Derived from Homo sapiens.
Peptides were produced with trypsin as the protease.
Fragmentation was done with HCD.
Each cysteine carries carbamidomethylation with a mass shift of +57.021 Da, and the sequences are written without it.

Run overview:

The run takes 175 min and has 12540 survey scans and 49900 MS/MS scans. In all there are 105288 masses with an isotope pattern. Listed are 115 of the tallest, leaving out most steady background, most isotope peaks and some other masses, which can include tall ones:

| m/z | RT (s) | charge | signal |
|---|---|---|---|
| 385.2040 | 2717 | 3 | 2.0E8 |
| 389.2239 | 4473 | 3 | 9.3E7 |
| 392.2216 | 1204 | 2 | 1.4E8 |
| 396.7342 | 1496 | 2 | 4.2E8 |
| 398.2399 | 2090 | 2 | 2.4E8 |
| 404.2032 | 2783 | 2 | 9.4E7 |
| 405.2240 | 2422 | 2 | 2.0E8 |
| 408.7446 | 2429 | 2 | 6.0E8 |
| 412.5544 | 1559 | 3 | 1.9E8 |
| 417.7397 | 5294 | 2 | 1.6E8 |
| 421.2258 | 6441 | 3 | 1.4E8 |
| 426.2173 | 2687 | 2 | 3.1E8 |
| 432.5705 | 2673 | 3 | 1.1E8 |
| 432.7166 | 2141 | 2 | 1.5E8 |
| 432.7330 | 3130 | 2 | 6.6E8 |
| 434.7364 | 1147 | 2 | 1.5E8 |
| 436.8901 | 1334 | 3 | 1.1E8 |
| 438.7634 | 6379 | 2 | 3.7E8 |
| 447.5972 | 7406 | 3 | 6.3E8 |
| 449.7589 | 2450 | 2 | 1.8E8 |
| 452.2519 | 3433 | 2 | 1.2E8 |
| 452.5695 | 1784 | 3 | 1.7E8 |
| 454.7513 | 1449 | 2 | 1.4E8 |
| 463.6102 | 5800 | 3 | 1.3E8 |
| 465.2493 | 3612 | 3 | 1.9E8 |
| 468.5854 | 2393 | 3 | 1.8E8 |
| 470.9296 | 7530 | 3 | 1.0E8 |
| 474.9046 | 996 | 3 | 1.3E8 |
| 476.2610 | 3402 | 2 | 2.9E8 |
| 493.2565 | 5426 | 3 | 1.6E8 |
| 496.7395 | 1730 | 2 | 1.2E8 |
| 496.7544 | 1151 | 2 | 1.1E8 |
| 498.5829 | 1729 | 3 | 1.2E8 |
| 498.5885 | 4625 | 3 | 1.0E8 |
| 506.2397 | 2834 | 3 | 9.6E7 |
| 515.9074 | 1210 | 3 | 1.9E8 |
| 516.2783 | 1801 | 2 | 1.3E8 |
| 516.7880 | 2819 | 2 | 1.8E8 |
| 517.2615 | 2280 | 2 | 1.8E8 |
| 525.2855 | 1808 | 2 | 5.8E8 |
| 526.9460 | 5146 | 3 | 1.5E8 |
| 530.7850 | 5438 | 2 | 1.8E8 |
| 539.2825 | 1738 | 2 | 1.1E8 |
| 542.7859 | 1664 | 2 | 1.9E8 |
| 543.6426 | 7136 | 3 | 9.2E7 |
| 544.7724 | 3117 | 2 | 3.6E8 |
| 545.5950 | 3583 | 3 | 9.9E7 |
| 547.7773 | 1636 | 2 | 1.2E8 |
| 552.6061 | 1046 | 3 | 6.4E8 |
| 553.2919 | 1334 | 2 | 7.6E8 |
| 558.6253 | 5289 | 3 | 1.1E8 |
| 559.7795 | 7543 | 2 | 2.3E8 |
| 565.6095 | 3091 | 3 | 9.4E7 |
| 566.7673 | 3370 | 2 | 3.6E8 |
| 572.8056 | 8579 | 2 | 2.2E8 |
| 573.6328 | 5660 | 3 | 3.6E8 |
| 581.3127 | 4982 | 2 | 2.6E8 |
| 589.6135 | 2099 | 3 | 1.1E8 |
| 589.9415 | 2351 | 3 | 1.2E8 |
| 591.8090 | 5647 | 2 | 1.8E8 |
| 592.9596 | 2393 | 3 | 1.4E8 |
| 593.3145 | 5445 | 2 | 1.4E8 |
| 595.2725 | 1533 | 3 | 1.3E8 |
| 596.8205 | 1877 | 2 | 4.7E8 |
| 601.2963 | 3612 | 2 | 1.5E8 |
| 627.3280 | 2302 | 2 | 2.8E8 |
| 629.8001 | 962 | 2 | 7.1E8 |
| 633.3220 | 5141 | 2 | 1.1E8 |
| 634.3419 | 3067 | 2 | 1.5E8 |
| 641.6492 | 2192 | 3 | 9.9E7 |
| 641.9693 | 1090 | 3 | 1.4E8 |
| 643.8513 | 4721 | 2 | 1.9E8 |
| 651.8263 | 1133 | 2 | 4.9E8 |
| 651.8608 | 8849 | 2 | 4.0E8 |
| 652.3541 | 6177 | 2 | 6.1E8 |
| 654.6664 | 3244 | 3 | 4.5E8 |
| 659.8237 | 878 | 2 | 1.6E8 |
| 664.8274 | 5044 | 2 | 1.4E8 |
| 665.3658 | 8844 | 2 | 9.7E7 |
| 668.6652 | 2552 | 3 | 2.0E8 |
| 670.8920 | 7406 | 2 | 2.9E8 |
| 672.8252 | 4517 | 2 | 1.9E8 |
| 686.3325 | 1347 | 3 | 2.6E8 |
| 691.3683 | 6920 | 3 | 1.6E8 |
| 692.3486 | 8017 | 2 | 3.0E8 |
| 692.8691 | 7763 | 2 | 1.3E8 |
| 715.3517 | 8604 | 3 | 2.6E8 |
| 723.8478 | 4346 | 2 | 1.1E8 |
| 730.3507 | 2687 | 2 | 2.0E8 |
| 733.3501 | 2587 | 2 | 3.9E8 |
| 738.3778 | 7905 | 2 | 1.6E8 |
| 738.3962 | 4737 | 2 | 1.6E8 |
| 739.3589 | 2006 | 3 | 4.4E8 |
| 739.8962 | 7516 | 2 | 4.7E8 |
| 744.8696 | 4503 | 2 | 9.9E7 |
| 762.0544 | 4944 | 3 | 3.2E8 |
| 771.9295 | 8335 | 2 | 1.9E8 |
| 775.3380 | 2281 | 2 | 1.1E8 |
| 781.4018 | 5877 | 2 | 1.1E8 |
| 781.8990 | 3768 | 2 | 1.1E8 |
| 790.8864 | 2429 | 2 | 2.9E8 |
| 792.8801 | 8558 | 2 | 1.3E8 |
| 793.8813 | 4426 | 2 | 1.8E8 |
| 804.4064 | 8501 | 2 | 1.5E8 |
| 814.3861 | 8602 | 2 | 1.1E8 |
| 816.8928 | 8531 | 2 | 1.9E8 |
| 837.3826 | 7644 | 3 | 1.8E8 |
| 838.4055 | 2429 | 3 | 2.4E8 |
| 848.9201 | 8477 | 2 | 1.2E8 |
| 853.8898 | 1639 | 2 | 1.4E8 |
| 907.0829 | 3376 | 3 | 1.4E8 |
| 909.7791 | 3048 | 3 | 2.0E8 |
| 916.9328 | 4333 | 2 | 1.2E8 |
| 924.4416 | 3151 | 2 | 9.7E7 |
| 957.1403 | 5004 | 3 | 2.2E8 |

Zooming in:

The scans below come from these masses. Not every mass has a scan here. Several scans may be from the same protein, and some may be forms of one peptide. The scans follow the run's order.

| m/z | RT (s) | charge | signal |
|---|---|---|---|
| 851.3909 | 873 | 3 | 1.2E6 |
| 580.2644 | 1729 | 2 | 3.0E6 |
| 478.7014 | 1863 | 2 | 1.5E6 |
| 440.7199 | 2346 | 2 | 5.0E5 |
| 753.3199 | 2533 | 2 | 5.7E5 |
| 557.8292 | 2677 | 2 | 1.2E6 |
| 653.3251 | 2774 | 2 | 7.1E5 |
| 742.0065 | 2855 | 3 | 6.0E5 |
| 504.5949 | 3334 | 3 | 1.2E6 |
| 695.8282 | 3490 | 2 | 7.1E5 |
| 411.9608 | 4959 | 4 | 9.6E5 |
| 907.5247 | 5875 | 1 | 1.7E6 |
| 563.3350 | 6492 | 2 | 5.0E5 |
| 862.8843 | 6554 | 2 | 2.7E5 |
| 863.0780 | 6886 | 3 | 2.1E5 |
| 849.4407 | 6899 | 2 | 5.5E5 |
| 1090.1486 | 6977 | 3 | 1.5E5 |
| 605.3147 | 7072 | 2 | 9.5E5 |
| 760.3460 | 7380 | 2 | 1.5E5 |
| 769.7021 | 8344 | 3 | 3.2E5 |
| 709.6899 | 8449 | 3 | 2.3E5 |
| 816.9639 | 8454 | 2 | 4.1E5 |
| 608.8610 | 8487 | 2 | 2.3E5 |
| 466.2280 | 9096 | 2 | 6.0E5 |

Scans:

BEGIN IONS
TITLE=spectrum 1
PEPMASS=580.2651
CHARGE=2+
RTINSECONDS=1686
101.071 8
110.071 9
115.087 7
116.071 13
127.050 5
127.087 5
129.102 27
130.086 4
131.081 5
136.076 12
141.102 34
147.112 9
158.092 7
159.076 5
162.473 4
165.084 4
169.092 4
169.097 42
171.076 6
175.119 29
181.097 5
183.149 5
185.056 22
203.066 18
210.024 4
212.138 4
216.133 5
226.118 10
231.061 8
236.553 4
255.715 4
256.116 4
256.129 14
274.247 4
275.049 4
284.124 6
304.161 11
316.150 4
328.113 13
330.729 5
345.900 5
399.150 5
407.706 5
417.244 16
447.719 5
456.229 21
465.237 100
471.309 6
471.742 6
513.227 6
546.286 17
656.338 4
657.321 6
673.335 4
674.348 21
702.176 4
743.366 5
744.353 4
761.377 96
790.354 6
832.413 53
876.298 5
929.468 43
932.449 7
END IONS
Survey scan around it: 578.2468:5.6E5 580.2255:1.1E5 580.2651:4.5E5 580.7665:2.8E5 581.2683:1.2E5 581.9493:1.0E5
Match: DDPASQEIER
Match confidence: 0.99
Alternative assignments: none
From: Aconitate hydratase, mitochondrial (ACO2, Q99798)
Peak assignments: 101.071 imm Q, 131.081 int AS-CO, 141.102 int PA-CO, 158.092 y1-NH3, 159.076 int AS, 169.097 int PA, 175.119 y1, 203.066 a2, 231.061 b2, 256.129 int PAS, 284.124 int DPA, 304.161 y2, 328.113 b3, 399.150 b4, 407.706 y7-H2O++, 417.244 y3, 456.229 y8-H2O++, 465.237 y8++, 513.227 int PASQE, 546.286 y4, 656.338 y5-H2O, 657.321 y5-NH3, 674.348 y5, 743.366 y6-H2O, 744.353 y6-NH3, 761.377 y6, 832.413 y7, 929.468 y8

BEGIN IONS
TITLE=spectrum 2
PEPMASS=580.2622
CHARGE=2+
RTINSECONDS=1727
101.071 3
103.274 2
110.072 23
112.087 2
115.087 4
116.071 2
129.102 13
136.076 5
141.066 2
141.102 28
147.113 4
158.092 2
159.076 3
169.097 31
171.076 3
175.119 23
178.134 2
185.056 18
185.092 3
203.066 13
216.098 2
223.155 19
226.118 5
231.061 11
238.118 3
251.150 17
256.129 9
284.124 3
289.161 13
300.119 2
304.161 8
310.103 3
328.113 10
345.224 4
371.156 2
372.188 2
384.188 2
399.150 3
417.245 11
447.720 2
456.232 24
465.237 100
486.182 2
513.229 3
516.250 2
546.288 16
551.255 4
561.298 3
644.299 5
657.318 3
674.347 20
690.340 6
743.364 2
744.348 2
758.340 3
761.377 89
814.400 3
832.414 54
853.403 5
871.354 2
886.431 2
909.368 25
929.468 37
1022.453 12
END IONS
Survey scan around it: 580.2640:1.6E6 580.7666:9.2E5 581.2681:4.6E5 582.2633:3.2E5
Same precursor as scan 1. Shared peaks include scan 1's y2, y3, y4, y5, y6, y7, y8 and y8++.
Match: DDPASQEIER
Match confidence: 0.99
Alternative assignments: none
From: Aconitate hydratase, mitochondrial (ACO2, Q99798)
Peak assignments: 101.071 imm Q, 112.087 imm R-NH3, 141.066 int AS-H2O, 141.102 int PA-CO, 158.092 y1-NH3, 159.076 int AS, 169.097 int PA, 175.119 y1, 203.066 a2, 216.098 int SQ, 231.061 b2, 238.118 int PAS-H2O, 256.129 int PAS, 284.124 int DPA, 300.119 a3, 304.161 y2, 310.103 b3-H2O, 328.113 b3, 371.156 a4, 372.188 y6-H2O++, 384.188 int PASQ, 399.150 b4, 417.245 y3, 456.232 y8-H2O++, 465.237 y8++, 486.182 b5, 513.229 int PASQE, 546.288 y4, 657.318 y5-NH3, 674.347 y5, 743.364 y6-H2O, 744.348 y6-NH3, 761.377 y6, 814.400 y7-H2O, 832.414 y7, 929.468 y8

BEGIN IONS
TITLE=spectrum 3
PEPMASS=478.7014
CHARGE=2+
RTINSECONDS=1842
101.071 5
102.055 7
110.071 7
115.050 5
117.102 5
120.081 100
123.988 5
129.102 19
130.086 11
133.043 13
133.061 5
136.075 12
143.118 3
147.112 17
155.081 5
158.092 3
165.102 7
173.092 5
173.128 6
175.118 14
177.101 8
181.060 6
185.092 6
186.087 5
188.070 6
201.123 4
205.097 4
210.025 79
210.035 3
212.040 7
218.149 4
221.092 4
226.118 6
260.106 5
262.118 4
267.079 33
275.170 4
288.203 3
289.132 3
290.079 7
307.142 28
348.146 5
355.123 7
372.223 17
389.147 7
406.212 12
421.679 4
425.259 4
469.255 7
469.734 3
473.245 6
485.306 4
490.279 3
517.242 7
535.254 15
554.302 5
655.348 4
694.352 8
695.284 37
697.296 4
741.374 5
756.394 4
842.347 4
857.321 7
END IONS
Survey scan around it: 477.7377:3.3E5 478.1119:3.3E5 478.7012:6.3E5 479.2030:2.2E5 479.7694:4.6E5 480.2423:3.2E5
Match: VCFDCGAK
Match confidence: 0.99
Alternative assignments: none
From: ADP-ribosylation factor GTPase-activating protein 3 (ARFGAP3, Q9NP61)
Peak assignments: 120.081 imm F, 129.102 y1-H2O, 130.086 y1-NH3, 133.043 imm C(cam), 147.112 y1, 201.123 y2-NH3, 218.149 y2, 260.106 b2, 275.170 y3, 697.296 y6, 857.321 y7

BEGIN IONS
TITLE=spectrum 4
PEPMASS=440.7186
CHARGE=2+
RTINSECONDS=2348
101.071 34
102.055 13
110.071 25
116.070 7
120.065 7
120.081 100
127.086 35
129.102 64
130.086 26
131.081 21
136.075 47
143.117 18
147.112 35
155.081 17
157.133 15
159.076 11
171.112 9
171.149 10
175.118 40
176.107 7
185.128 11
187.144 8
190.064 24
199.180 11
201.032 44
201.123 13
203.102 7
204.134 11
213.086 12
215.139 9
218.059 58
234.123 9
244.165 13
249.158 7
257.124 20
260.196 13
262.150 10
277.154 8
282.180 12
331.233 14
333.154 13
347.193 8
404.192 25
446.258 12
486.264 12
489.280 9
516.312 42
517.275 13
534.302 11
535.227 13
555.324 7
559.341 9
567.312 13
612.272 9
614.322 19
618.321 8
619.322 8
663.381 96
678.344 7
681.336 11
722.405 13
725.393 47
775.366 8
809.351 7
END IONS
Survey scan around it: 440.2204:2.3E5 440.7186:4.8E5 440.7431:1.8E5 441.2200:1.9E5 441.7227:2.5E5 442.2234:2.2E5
Match: GCFGQAIK
Match confidence: 0.90
Alternative assignments: none
From: LIM domain kinase 1 (LIMK1, P53667)
Peak assignments: 101.071 imm Q, 120.081 imm F, 129.102 y1-H2O, 130.086 y1-NH3, 147.112 y1, 190.064 a2, 218.059 b2, 257.124 int GQA, 260.196 y2, 331.233 y3, 333.154 int FGQ, 404.192 int FGQA, 516.312 y5, 663.381 y6

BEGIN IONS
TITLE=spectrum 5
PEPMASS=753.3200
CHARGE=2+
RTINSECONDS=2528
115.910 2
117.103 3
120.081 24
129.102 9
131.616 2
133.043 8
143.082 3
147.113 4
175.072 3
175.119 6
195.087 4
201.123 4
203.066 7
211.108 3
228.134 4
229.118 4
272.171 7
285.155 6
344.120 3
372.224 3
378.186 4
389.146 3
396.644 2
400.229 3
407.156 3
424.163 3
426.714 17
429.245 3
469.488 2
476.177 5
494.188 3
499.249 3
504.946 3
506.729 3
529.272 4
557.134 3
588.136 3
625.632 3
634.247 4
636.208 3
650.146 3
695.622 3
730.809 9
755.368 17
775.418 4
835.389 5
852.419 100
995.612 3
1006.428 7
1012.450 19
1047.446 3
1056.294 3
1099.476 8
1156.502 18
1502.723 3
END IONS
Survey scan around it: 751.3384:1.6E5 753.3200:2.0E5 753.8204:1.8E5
Match: SDFGSCPPEEQPR
Match confidence: 0.99
Alternative assignments: none
From: Esterase OVCA2 (OVCA2, Q8WZ82)
Peak assignments: 120.081 imm F, 133.043 imm C(cam), 175.072 a2, 175.119 y1, 203.066 b2, 272.171 y2, 378.186 y6++, 389.146 b4-H2O, 400.229 y3, 407.156 b4, 426.714 y7++, 476.177 b5-H2O, 494.188 b5, 506.729 y8++, 529.272 y4, 636.208 b6-H2O, 755.368 y6, 835.389 y7-NH3, 852.419 y7, 1012.450 y8, 1099.476 y9, 1156.502 y10

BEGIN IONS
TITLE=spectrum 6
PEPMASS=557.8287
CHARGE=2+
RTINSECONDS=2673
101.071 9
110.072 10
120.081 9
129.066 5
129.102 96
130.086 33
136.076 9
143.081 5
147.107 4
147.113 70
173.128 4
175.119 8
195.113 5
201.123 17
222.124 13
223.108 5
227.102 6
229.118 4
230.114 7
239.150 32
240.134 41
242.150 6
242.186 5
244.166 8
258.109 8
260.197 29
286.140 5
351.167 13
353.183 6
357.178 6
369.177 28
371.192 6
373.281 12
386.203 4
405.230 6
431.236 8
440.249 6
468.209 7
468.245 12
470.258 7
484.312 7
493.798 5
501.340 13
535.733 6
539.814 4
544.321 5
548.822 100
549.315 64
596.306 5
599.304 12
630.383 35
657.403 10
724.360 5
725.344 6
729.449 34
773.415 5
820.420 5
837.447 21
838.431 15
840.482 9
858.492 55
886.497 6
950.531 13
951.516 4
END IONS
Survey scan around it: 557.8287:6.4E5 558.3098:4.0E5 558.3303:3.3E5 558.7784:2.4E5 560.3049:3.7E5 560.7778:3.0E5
Match: QKEVEQLIK
Match confidence: 0.99
Alternative assignments: none
From: Proteasome subunit alpha type-4 (PSMA4, P25789)
Peak assignments: 101.071 a1, 129.102 y1-H2O, 130.086 y1-NH3, 147.113 y1, 201.123 int EV-CO, 229.118 int EV, 230.114 int EQ-CO, 239.150 b2-H2O, 240.134 b2-NH3, 242.150 int QL, 242.186 y2-H2O, 258.109 int EQ, 260.197 y2, 353.183 int EQL-H2O, 357.178 int VEQ, 369.177 b3-NH3, 371.192 int EQL, 373.281 y3, 386.203 b3, 468.245 b4-NH3, 470.258 int VEQL, 484.312 y4-NH3, 493.798 y8++, 501.340 y4, 548.822 precursor-H2O++, 549.315 precursor-NH3++, 596.306 b5-H2O, 630.383 y5, 724.360 b6-H2O, 725.344 b6-NH3, 729.449 y6, 837.447 b7-H2O, 838.431 b7-NH3, 840.482 y7-H2O, 858.492 y7, 950.531 b8-H2O, 951.516 b8-NH3

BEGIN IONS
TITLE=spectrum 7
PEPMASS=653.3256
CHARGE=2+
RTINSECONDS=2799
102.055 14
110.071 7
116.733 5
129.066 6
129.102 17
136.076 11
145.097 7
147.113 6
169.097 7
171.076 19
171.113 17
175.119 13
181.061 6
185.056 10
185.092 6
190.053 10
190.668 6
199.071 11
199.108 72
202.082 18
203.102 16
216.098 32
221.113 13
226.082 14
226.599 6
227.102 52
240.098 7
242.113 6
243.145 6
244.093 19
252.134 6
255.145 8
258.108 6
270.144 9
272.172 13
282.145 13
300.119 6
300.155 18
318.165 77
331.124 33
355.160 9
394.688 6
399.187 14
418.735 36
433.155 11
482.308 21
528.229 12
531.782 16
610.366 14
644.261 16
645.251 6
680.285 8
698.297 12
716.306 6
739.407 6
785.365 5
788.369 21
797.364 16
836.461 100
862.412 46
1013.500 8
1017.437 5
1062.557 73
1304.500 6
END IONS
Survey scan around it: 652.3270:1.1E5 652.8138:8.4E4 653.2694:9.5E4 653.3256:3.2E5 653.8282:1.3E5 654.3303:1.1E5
Match: NEPEPEQPIPR
Match confidence: 0.99
Alternative assignments: none
From: Serine/threonine-protein kinase BRSK2 (BRSK2, Q8IWQ3)
Peak assignments: 102.055 imm E, 175.119 y1, 216.098 a2, 226.082 b2-H2O, 244.093 b2, 255.145 y2-NH3, 272.172 y2, 355.160 int PEQ, 418.735 y7++, 482.308 y4, 531.782 y9++, 610.366 y5, 739.407 y6, 836.461 y7, 1062.557 y9

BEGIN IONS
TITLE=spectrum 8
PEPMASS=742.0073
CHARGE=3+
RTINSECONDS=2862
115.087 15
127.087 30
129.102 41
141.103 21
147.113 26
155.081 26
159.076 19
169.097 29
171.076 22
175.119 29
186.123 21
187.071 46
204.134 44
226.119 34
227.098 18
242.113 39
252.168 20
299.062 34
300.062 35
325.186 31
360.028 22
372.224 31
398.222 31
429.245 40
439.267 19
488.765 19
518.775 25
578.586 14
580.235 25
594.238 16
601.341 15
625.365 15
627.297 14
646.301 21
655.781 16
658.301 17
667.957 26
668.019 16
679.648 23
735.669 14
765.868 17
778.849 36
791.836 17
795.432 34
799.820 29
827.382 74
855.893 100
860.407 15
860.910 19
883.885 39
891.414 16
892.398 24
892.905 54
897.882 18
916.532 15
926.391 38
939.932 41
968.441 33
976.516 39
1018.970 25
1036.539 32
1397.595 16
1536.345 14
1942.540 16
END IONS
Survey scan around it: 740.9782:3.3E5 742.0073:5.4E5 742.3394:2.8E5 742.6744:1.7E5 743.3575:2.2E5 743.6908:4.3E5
Match: no confident match

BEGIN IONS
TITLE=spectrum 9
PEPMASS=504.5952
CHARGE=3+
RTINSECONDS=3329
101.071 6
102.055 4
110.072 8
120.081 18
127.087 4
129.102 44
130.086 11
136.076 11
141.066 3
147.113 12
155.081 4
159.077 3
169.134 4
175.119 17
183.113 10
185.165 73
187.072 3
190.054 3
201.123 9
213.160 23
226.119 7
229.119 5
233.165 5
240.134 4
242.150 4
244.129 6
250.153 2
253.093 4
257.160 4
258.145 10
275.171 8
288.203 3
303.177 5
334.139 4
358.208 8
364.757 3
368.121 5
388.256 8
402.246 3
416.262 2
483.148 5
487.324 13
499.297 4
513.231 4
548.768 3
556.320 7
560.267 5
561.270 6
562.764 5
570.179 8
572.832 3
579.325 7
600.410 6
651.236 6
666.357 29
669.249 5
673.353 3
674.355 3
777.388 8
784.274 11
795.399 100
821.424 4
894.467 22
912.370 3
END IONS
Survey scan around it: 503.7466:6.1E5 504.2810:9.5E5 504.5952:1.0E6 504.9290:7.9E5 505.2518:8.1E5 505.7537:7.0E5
Match: DDHDSVDKIVIQK
Match confidence: 0.99
Alternative assignments: none
From: Heterogeneous nuclear ribonucleoprotein A1 (HNRNPA1, P09651) (or a close relative)
Peak assignments: 101.071 imm Q, 110.072 imm H, 129.102 y1-H2O, 130.086 y1-NH3, 147.113 y1, 257.160 y2-H2O, 258.145 y2-NH3, 275.171 y2, 364.757 y6++, 368.121 b3, 388.256 y3, 483.148 b4, 487.324 y4, 513.231 b9++, 562.764 b10++, 570.179 b5, 572.832 y10++, 600.410 y5, 651.236 b6-H2O, 669.249 b6, 784.274 b7, 912.370 b8

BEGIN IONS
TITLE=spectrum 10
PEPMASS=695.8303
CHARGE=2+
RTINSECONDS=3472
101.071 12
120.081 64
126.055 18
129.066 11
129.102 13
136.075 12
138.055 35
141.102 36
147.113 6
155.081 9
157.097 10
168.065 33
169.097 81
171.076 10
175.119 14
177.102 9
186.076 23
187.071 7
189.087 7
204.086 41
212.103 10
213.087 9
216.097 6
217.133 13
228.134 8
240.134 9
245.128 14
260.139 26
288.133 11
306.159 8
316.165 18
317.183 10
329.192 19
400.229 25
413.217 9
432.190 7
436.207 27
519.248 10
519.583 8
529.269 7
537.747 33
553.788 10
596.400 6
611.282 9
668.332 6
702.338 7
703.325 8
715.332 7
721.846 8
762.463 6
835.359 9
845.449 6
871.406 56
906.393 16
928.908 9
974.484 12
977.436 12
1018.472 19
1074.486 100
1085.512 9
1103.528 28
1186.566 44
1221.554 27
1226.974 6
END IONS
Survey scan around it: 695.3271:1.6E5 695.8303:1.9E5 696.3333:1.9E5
Match: no reliable match

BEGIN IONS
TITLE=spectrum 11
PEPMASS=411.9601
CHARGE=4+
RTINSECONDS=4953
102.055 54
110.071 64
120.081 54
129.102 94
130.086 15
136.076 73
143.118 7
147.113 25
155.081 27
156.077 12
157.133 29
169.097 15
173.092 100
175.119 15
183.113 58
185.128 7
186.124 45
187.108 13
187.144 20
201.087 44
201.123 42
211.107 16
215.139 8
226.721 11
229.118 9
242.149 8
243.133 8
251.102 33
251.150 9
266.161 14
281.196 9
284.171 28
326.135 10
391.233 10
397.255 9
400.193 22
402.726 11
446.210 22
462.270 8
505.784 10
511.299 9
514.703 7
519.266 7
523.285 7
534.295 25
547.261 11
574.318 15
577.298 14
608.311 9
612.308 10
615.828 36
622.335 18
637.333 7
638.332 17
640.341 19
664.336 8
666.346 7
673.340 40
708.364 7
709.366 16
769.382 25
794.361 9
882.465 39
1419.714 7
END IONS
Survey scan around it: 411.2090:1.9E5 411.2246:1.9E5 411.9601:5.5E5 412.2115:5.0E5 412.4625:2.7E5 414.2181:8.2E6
Match: AEVDYGKLEENLHK
Match confidence: 0.99
Alternative assignments: none
From: 4-hydroxy-2-oxoglutarate aldolase, mitochondrial (HOGA1, Q86XE5)
Peak assignments: 102.055 imm E, 110.071 imm H, 129.102 y1-H2O, 130.086 y1-NH3, 136.076 imm Y, 147.113 y1, 173.092 a2, 186.124 int GK, 201.087 b2, 201.123 int EV-CO, 211.107 int EV-H2O, 215.139 int LE-CO, 229.118 int EV, 243.133 int LE, 251.150 int LH, 266.161 y2-H2O, 284.171 y2, 397.255 y3, 462.270 int YGKL, 505.784 y8++, 511.299 y4, 534.295 y9++, 615.828 y10++, 622.335 y5-H2O, 640.341 y5, 664.336 y11-H2O++, 673.340 y11++, 769.382 y6, 882.465 y7

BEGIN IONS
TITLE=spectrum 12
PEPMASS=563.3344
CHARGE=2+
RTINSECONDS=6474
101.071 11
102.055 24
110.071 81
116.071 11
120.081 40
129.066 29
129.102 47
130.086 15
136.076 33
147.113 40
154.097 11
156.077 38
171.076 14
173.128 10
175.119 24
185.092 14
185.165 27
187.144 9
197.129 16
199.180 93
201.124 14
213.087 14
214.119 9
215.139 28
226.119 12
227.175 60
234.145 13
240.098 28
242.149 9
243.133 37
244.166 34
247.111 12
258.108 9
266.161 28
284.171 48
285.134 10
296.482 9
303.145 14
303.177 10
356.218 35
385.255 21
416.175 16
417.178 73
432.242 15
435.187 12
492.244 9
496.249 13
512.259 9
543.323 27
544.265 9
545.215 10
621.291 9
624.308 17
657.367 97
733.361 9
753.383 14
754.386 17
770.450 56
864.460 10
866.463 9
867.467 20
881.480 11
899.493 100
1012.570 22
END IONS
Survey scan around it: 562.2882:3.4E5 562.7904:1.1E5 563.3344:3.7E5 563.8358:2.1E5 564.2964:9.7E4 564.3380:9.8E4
Match: ILEINGTPIR
Match confidence: 0.99
Alternative assignments: none
From: LIM domain kinase 1 (LIMK1, P53667)
Peak assignments: 102.055 imm E, 175.119 y1, 199.180 a2, 227.175 b2, 356.218 b3, 385.255 y3, 543.323 y5, 657.367 y6, 770.450 y7, 881.480 y8-H2O, 899.493 y8, 1012.570 y9

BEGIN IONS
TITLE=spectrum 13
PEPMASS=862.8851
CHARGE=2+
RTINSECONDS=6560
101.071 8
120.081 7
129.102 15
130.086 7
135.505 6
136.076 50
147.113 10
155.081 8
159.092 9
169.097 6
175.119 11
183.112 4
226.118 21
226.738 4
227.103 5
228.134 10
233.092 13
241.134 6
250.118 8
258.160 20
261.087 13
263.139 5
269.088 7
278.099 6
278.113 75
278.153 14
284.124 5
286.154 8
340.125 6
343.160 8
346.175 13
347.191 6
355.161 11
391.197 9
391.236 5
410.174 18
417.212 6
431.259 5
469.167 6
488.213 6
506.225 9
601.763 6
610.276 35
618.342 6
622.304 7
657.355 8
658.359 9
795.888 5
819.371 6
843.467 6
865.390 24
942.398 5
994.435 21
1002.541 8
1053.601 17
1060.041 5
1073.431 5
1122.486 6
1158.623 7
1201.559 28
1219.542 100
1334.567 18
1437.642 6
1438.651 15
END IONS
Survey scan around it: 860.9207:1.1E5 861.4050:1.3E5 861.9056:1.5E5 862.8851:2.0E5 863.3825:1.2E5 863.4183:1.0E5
Match: YNLDPQEGGECALMK
Match confidence: 0.99
Alternative assignments: none
From: WD repeat domain phosphoinositide-interacting protein 2 (WIPI2, Q9Y4P8)
Peak assignments: 101.071 imm Q, 129.102 y1-H2O, 130.086 y1-NH3, 136.076 imm Y, 147.113 y1, 226.118 int PQ, 228.134 int NL, 250.118 a2, 261.087 b2-NH3, 278.113 b2, 278.153 y2, 343.160 int NLD, 355.161 int PQE, 391.197 b3, 391.236 y3, 488.213 b4-H2O, 506.225 b4, 601.763 y11-NH3++, 610.276 y11++, 622.304 y5, 865.390 y8, 994.435 y9, 1122.486 y10, 1219.542 y11, 1334.567 y12

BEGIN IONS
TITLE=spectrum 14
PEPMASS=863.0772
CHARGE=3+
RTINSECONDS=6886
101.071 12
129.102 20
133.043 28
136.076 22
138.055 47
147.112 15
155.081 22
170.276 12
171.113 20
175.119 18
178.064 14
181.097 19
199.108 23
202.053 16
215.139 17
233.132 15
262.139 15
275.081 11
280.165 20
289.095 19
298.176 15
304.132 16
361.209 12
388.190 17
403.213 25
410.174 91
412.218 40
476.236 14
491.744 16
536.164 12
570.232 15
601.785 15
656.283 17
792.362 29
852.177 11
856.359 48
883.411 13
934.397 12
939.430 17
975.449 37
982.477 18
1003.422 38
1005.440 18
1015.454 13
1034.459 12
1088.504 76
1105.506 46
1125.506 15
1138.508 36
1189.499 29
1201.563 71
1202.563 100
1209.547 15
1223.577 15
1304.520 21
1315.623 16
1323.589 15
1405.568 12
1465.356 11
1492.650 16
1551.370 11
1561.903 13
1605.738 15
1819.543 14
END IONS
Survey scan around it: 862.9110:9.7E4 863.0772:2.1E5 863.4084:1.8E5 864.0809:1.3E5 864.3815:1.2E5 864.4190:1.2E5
Match: PTVNPSTGEVICQVAEGDKEDVDK
Match confidence: 0.99
Alternative assignments: none
From: Aldehyde dehydrogenase, mitochondrial (ALDH2, P05091)
Peak assignments: 101.071 imm Q, 129.102 y1-H2O, 133.043 imm C(cam), 147.112 y1, 171.113 a2, 181.097 b2-H2O, 199.108 b2, 262.139 y2, 280.165 b3-H2O, 298.176 b3, 361.209 y3, 412.218 b4, 476.236 y4, 883.411 b9, 982.477 b10, 1034.459 y9, 1088.504 y20++, 1105.506 y10, 1492.650 y13, 1605.738 y14

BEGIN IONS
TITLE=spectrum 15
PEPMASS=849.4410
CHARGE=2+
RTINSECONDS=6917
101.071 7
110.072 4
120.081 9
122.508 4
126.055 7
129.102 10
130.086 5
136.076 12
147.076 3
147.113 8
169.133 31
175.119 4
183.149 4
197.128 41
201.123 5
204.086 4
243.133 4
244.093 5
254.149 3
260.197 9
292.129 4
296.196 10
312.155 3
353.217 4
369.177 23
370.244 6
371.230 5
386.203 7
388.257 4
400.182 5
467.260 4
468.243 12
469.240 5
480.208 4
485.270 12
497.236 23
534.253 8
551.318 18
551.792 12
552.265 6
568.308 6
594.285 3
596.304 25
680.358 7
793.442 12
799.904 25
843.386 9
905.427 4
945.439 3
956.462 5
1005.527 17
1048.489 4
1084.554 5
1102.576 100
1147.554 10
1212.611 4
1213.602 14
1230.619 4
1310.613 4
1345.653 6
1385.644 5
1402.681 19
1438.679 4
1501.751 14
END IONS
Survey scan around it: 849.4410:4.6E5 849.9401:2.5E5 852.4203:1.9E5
Match: VPVGDQPPDIEYQIK
Match confidence: 0.99
Alternative assignments: none
From: Dynamin-2 (DNM2, P50570)
Peak assignments: 101.071 imm Q, 129.102 y1-H2O, 130.086 y1-NH3, 136.076 imm Y, 147.113 y1, 169.133 a2, 197.128 b2, 243.133 int IE, 244.093 int DQ, 254.149 int PVG, 260.197 y2, 292.129 int YQ, 296.196 b3, 353.217 b4, 369.177 int PVGD, 370.244 y3-H2O, 371.230 y3-NH3, 388.257 y3, 400.182 int VGDQ, 468.243 b5, 497.236 int PVGDQ, 534.253 int IEYQ, 551.318 y4, 551.792 y9++, 552.265 int PPDIE, 568.308 a6, 594.285 int PVGDQP, 596.304 b6, 680.358 y5, 793.442 y6, 799.904 y14++, 905.427 b9, 1005.527 y8, 1084.554 y9-H2O, 1102.576 y9, 1147.554 b11, 1212.611 y10-H2O, 1213.602 y10-NH3, 1230.619 y10, 1310.613 b12, 1345.653 y11, 1385.644 y12-NH3, 1402.681 y12, 1438.679 b13, 1501.751 y13

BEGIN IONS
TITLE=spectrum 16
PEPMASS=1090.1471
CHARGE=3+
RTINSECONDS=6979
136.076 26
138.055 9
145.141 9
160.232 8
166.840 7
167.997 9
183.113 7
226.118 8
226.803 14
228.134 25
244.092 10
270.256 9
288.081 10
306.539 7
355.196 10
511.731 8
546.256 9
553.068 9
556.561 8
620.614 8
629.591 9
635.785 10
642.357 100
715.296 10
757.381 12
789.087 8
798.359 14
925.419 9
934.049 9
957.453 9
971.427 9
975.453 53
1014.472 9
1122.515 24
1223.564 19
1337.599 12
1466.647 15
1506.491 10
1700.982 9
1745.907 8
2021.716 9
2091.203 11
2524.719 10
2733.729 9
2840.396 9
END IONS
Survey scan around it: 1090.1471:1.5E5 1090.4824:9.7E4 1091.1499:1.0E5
Match: AGVYPEKDQAENEDGAQENTFSMDPQLER
Match confidence: 0.90
Alternative assignments: none
From: Dynamin-2 (DNM2, P50570)
Peak assignments: 136.076 imm Y, 226.118 int PQ, 228.134 b3, 244.092 int DQ, 355.196 int PEK, 642.357 y5, 757.381 y6, 957.453 y8-H2O, 971.427 b9-NH3, 975.453 y8, 1122.515 y9, 1223.564 y10, 1337.599 y11, 1466.647 y12

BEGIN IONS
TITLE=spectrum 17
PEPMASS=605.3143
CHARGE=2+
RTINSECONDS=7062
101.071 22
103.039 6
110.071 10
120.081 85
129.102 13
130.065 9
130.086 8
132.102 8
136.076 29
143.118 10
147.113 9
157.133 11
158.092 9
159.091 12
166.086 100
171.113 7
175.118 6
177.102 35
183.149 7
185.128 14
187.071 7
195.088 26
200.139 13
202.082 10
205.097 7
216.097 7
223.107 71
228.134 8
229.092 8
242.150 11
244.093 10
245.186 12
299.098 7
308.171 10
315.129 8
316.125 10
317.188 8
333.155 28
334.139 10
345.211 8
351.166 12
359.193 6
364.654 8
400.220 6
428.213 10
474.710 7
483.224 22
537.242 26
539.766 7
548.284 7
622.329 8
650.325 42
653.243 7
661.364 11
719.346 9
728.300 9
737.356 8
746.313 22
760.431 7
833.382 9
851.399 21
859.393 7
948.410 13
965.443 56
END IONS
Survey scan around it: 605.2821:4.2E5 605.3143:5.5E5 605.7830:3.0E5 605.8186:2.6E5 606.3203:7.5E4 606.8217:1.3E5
Match: GHLDNISNNLL
Match confidence: 0.99
Alternative assignments: none
From: Aconitate hydratase, mitochondrial (ACO2, Q99798)
Peak assignments: 110.071 imm H, 132.102 y1, 195.088 b2, 245.186 y2, 308.171 b3, 316.125 int SNN, 474.710 b9-NH3++, 483.224 b9++, 537.242 b5, 539.766 b10++, 622.329 a6, 650.325 b6, 719.346 b7-H2O, 737.356 b7, 833.382 b8-H2O, 851.399 b8, 948.410 b9-NH3, 965.443 b9

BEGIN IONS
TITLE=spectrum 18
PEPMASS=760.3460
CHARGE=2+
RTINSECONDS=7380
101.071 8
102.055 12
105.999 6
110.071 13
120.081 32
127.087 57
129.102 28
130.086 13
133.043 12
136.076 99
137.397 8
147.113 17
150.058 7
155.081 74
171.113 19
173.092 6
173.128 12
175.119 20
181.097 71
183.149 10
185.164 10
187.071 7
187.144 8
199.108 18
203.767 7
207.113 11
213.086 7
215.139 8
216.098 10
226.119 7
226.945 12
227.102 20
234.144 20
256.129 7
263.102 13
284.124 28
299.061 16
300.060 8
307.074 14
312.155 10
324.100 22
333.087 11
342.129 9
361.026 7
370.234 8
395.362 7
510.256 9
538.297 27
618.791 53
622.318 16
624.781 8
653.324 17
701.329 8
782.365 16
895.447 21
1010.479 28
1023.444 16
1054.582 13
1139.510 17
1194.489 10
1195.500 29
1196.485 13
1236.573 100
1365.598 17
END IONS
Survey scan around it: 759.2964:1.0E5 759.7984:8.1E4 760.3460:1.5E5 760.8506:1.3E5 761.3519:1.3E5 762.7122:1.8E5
Match: GPEPEDLEDLYSR
Match confidence: 0.99
Alternative assignments: none
From: 26S proteasome regulatory subunit 6B (PSMC4, P43686)
Peak assignments: 102.055 imm E, 127.087 a2, 136.076 imm Y, 155.081 b2, 175.119 y1, 199.108 int PE-CO, 227.102 int PE, 256.129 a3, 284.124 b3, 342.129 int PED, 538.297 y4, 618.791 y10++, 653.324 y5, 782.365 y6, 895.447 y7, 1010.479 y8, 1139.510 y9, 1236.573 y10

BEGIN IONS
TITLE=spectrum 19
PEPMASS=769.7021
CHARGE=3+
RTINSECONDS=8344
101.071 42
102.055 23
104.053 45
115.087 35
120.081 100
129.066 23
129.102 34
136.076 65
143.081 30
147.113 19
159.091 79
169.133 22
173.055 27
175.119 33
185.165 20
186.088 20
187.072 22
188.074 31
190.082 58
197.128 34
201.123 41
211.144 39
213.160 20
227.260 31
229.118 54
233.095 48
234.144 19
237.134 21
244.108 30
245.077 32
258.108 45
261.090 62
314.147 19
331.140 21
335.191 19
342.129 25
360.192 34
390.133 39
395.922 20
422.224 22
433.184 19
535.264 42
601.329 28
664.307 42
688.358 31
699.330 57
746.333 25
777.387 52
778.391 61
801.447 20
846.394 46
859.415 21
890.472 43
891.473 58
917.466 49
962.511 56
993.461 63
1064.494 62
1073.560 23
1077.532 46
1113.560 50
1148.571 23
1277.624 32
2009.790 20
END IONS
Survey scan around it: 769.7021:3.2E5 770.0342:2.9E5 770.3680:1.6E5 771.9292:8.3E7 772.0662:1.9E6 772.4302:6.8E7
Match: AADEPVYIAGQQAFFNYSTSK
Match confidence: 0.99
Alternative assignments: none
From: Heterogeneous nuclear ribonucleoprotein L-like (HNRNPLL, Q8WVV9)
Peak assignments: 101.071 imm Q, 102.055 imm E, 115.087 a2, 120.081 imm F, 129.102 y1-H2O, 136.076 imm Y, 143.081 b2, 147.113 y1, 159.091 y3-H2O++, 234.144 y2, 258.108 b3, 314.147 int GQQ, 335.191 y3, 342.129 int DEP, 360.192 int PVY, 422.224 y4, 601.329 int PVYIAG, 699.330 y6, 746.333 b7, 846.394 y7, 859.415 b8, 993.461 y8, 1064.494 y9

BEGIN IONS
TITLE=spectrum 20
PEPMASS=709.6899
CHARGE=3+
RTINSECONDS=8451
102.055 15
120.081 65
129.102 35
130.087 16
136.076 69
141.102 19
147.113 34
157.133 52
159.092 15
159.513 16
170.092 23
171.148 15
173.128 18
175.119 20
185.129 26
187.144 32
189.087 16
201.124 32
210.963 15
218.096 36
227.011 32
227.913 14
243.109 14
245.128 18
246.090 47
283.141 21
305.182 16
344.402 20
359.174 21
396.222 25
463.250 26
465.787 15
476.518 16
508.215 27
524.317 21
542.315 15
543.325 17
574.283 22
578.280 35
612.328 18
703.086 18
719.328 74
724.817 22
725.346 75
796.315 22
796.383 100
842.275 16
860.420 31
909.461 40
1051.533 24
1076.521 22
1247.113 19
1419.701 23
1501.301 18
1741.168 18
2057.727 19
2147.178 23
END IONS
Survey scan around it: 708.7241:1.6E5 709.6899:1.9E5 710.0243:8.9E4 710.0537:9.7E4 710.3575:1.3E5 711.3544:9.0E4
Match: NMIPAHDSPLAALAFDASGTK
Match confidence: 0.99
Alternative assignments: none
From: WD repeat domain phosphoinositide-interacting protein 2 (WIPI2, Q9Y4P8)
Peak assignments: 120.081 imm F, 129.102 y1-H2O, 130.087 y1-NH3, 147.113 y1, 218.096 a2, 246.090 b2, 305.182 y3, 359.174 b3, 463.250 y5, 508.215 int PAHDS, 574.283 b11++, 578.280 y6, 725.346 y7, 796.383 y8, 909.461 y9, 1051.533 y11, 1076.521 b10

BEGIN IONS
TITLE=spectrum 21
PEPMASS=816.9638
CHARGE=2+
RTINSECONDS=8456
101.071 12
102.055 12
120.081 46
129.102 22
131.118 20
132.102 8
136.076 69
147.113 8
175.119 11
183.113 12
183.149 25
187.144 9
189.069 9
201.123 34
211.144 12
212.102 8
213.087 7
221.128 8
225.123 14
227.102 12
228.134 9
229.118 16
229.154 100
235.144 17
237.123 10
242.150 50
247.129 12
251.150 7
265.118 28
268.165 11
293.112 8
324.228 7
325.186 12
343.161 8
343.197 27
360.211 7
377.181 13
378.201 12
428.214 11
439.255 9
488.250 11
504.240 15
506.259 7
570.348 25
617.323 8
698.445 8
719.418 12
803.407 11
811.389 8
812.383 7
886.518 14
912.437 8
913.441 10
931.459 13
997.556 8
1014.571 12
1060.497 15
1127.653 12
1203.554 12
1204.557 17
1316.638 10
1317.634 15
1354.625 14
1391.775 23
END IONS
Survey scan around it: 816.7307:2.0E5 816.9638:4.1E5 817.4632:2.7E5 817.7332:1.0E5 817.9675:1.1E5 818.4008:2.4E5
Match: IQTYLQSTKPIIDL
Match confidence: 0.99
Alternative assignments: none
From: UMP-CMP kinase (CMPK1, P30085)
Peak assignments: 101.071 imm Q, 132.102 y1, 136.076 imm Y, 225.123 b2-NH3, 229.118 y2-H2O, 242.150 b2, 247.129 y2, 324.228 int PII, 325.186 b3-H2O, 343.197 b3, 360.211 y3, 378.201 int TYL, 439.255 int PIID, 488.250 b4-H2O, 506.259 b4, 570.348 y5, 698.445 y6, 886.518 y8, 997.556 y9-NH3, 1014.571 y9, 1127.653 y10, 1391.775 y12

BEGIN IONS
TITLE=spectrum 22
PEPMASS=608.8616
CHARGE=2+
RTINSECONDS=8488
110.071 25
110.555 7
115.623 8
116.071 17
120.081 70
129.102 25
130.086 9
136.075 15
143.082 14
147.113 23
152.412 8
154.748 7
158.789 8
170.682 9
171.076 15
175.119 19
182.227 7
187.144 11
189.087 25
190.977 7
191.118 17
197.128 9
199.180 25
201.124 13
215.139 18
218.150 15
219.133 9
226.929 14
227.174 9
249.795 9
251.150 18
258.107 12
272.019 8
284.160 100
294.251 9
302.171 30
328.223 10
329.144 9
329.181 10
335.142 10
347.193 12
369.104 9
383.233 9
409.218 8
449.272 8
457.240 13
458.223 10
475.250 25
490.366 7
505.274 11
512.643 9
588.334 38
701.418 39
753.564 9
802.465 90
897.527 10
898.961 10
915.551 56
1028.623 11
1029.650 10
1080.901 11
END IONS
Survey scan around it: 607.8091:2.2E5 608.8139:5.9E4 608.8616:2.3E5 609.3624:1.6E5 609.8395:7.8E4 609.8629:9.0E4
Match: STILTLIQEAK
Match confidence: 0.99
Alternative assignments: none
From: PDZ domain-containing protein 2 (PDZD2, O15018)
Peak assignments: 129.102 y1-H2O, 130.086 y1-NH3, 147.113 y1, 171.076 b2-H2O, 187.144 int TI-CO, 189.087 b2, 197.128 int TI-H2O, 199.180 int IL-CO, 201.124 y2-NH3, 215.139 int TI, 218.150 y2, 227.174 int IL, 258.107 int QE, 284.160 b3-H2O, 302.171 b3, 328.223 int TIL, 329.144 int QEA, 329.181 y3-H2O, 347.193 y3, 449.272 y8-H2O++, 457.240 y4-H2O, 458.223 y4-NH3, 475.250 y4, 588.334 y5, 701.418 y6, 802.465 y7, 915.551 y8

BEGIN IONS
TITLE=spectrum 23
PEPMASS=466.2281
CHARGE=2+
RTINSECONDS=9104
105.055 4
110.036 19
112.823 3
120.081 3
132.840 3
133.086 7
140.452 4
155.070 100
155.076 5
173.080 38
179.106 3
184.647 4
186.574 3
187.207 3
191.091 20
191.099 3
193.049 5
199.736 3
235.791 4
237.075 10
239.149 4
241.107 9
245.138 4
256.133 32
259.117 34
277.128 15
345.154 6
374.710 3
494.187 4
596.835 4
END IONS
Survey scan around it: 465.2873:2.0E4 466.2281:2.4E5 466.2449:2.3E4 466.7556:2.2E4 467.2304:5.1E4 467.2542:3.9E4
Match: none found

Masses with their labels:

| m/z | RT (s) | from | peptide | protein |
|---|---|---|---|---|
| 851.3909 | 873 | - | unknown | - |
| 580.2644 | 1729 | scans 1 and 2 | DDPASQEIER | ACO2 |
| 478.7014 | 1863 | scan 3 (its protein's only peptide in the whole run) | VCFDCGAK | ARFGAP3 (rests on one peptide) |
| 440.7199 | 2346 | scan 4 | GCFGQAIK | LIMK1 |
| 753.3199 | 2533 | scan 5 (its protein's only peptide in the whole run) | SDFGSCPPEEQPR | OVCA2 (rests on one peptide) |
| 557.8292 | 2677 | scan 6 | QKEVEQLIK | PSMA4 |
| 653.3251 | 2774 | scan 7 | NEPEPEQPIPR | BRSK2 |
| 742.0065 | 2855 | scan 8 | unknown | - |
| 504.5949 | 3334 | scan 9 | DDHDSVDKIVIQK | HNRNPA1 (or a close relative) |
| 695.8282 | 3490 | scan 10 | unknown | - |
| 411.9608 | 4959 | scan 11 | AEVDYGKLEENLHK | HOGA1 |
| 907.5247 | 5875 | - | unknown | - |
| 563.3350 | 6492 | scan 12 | ILEINGTPIR | LIMK1 |
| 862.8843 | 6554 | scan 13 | YNLDPQEGGECALMK | WIPI2 |
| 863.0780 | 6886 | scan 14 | PTVNPSTGEVICQVAEGDKEDVDK | ALDH2 |
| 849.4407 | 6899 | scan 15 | VPVGDQPPDIEYQIK | DNM2 |
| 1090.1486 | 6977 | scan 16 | AGVYPEKDQAENEDGAQENTFSMDPQLER | DNM2 |
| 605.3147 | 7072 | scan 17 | GHLDNISNNLL | ACO2 |
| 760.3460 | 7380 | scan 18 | GPEPEDLEDLYSR | PSMC4 |
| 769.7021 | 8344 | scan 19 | AADEPVYIAGQQAFFNYSTSK | HNRNPLL |
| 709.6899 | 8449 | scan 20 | NMIPAHDSPLAALAFDASGTK | WIPI2 |
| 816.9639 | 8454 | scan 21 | IQTYLQSTKPIIDL | CMPK1 |
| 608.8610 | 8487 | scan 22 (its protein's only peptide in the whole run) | STILTLIQEAK | PDZD2 (rests on one peptide) |
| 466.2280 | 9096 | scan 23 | unknown | - |

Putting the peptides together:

- Scans 1, 2 and 17: 2 peptides of Aconitate hydratase, mitochondrial (ACO2, Q99798). These scans cover residues 75-84 and 608-618 of its 780 residues.
- Scans 4 and 12: 2 peptides of LIM domain kinase 1 (LIMK1, P53667). These scans cover residues 223-232 and 348-355 of its 647 residues.
- Scans 13 and 20: 2 peptides of WD repeat domain phosphoinositide-interacting protein 2 (WIPI2, Q9Y4P8). These scans cover residues 196-216 and 357-371 of its 454 residues.
- Scans 15 and 16: 2 peptides of Dynamin-2 (DNM2, P50570). These scans cover residues 143-157 and 623-651 of its 870 residues.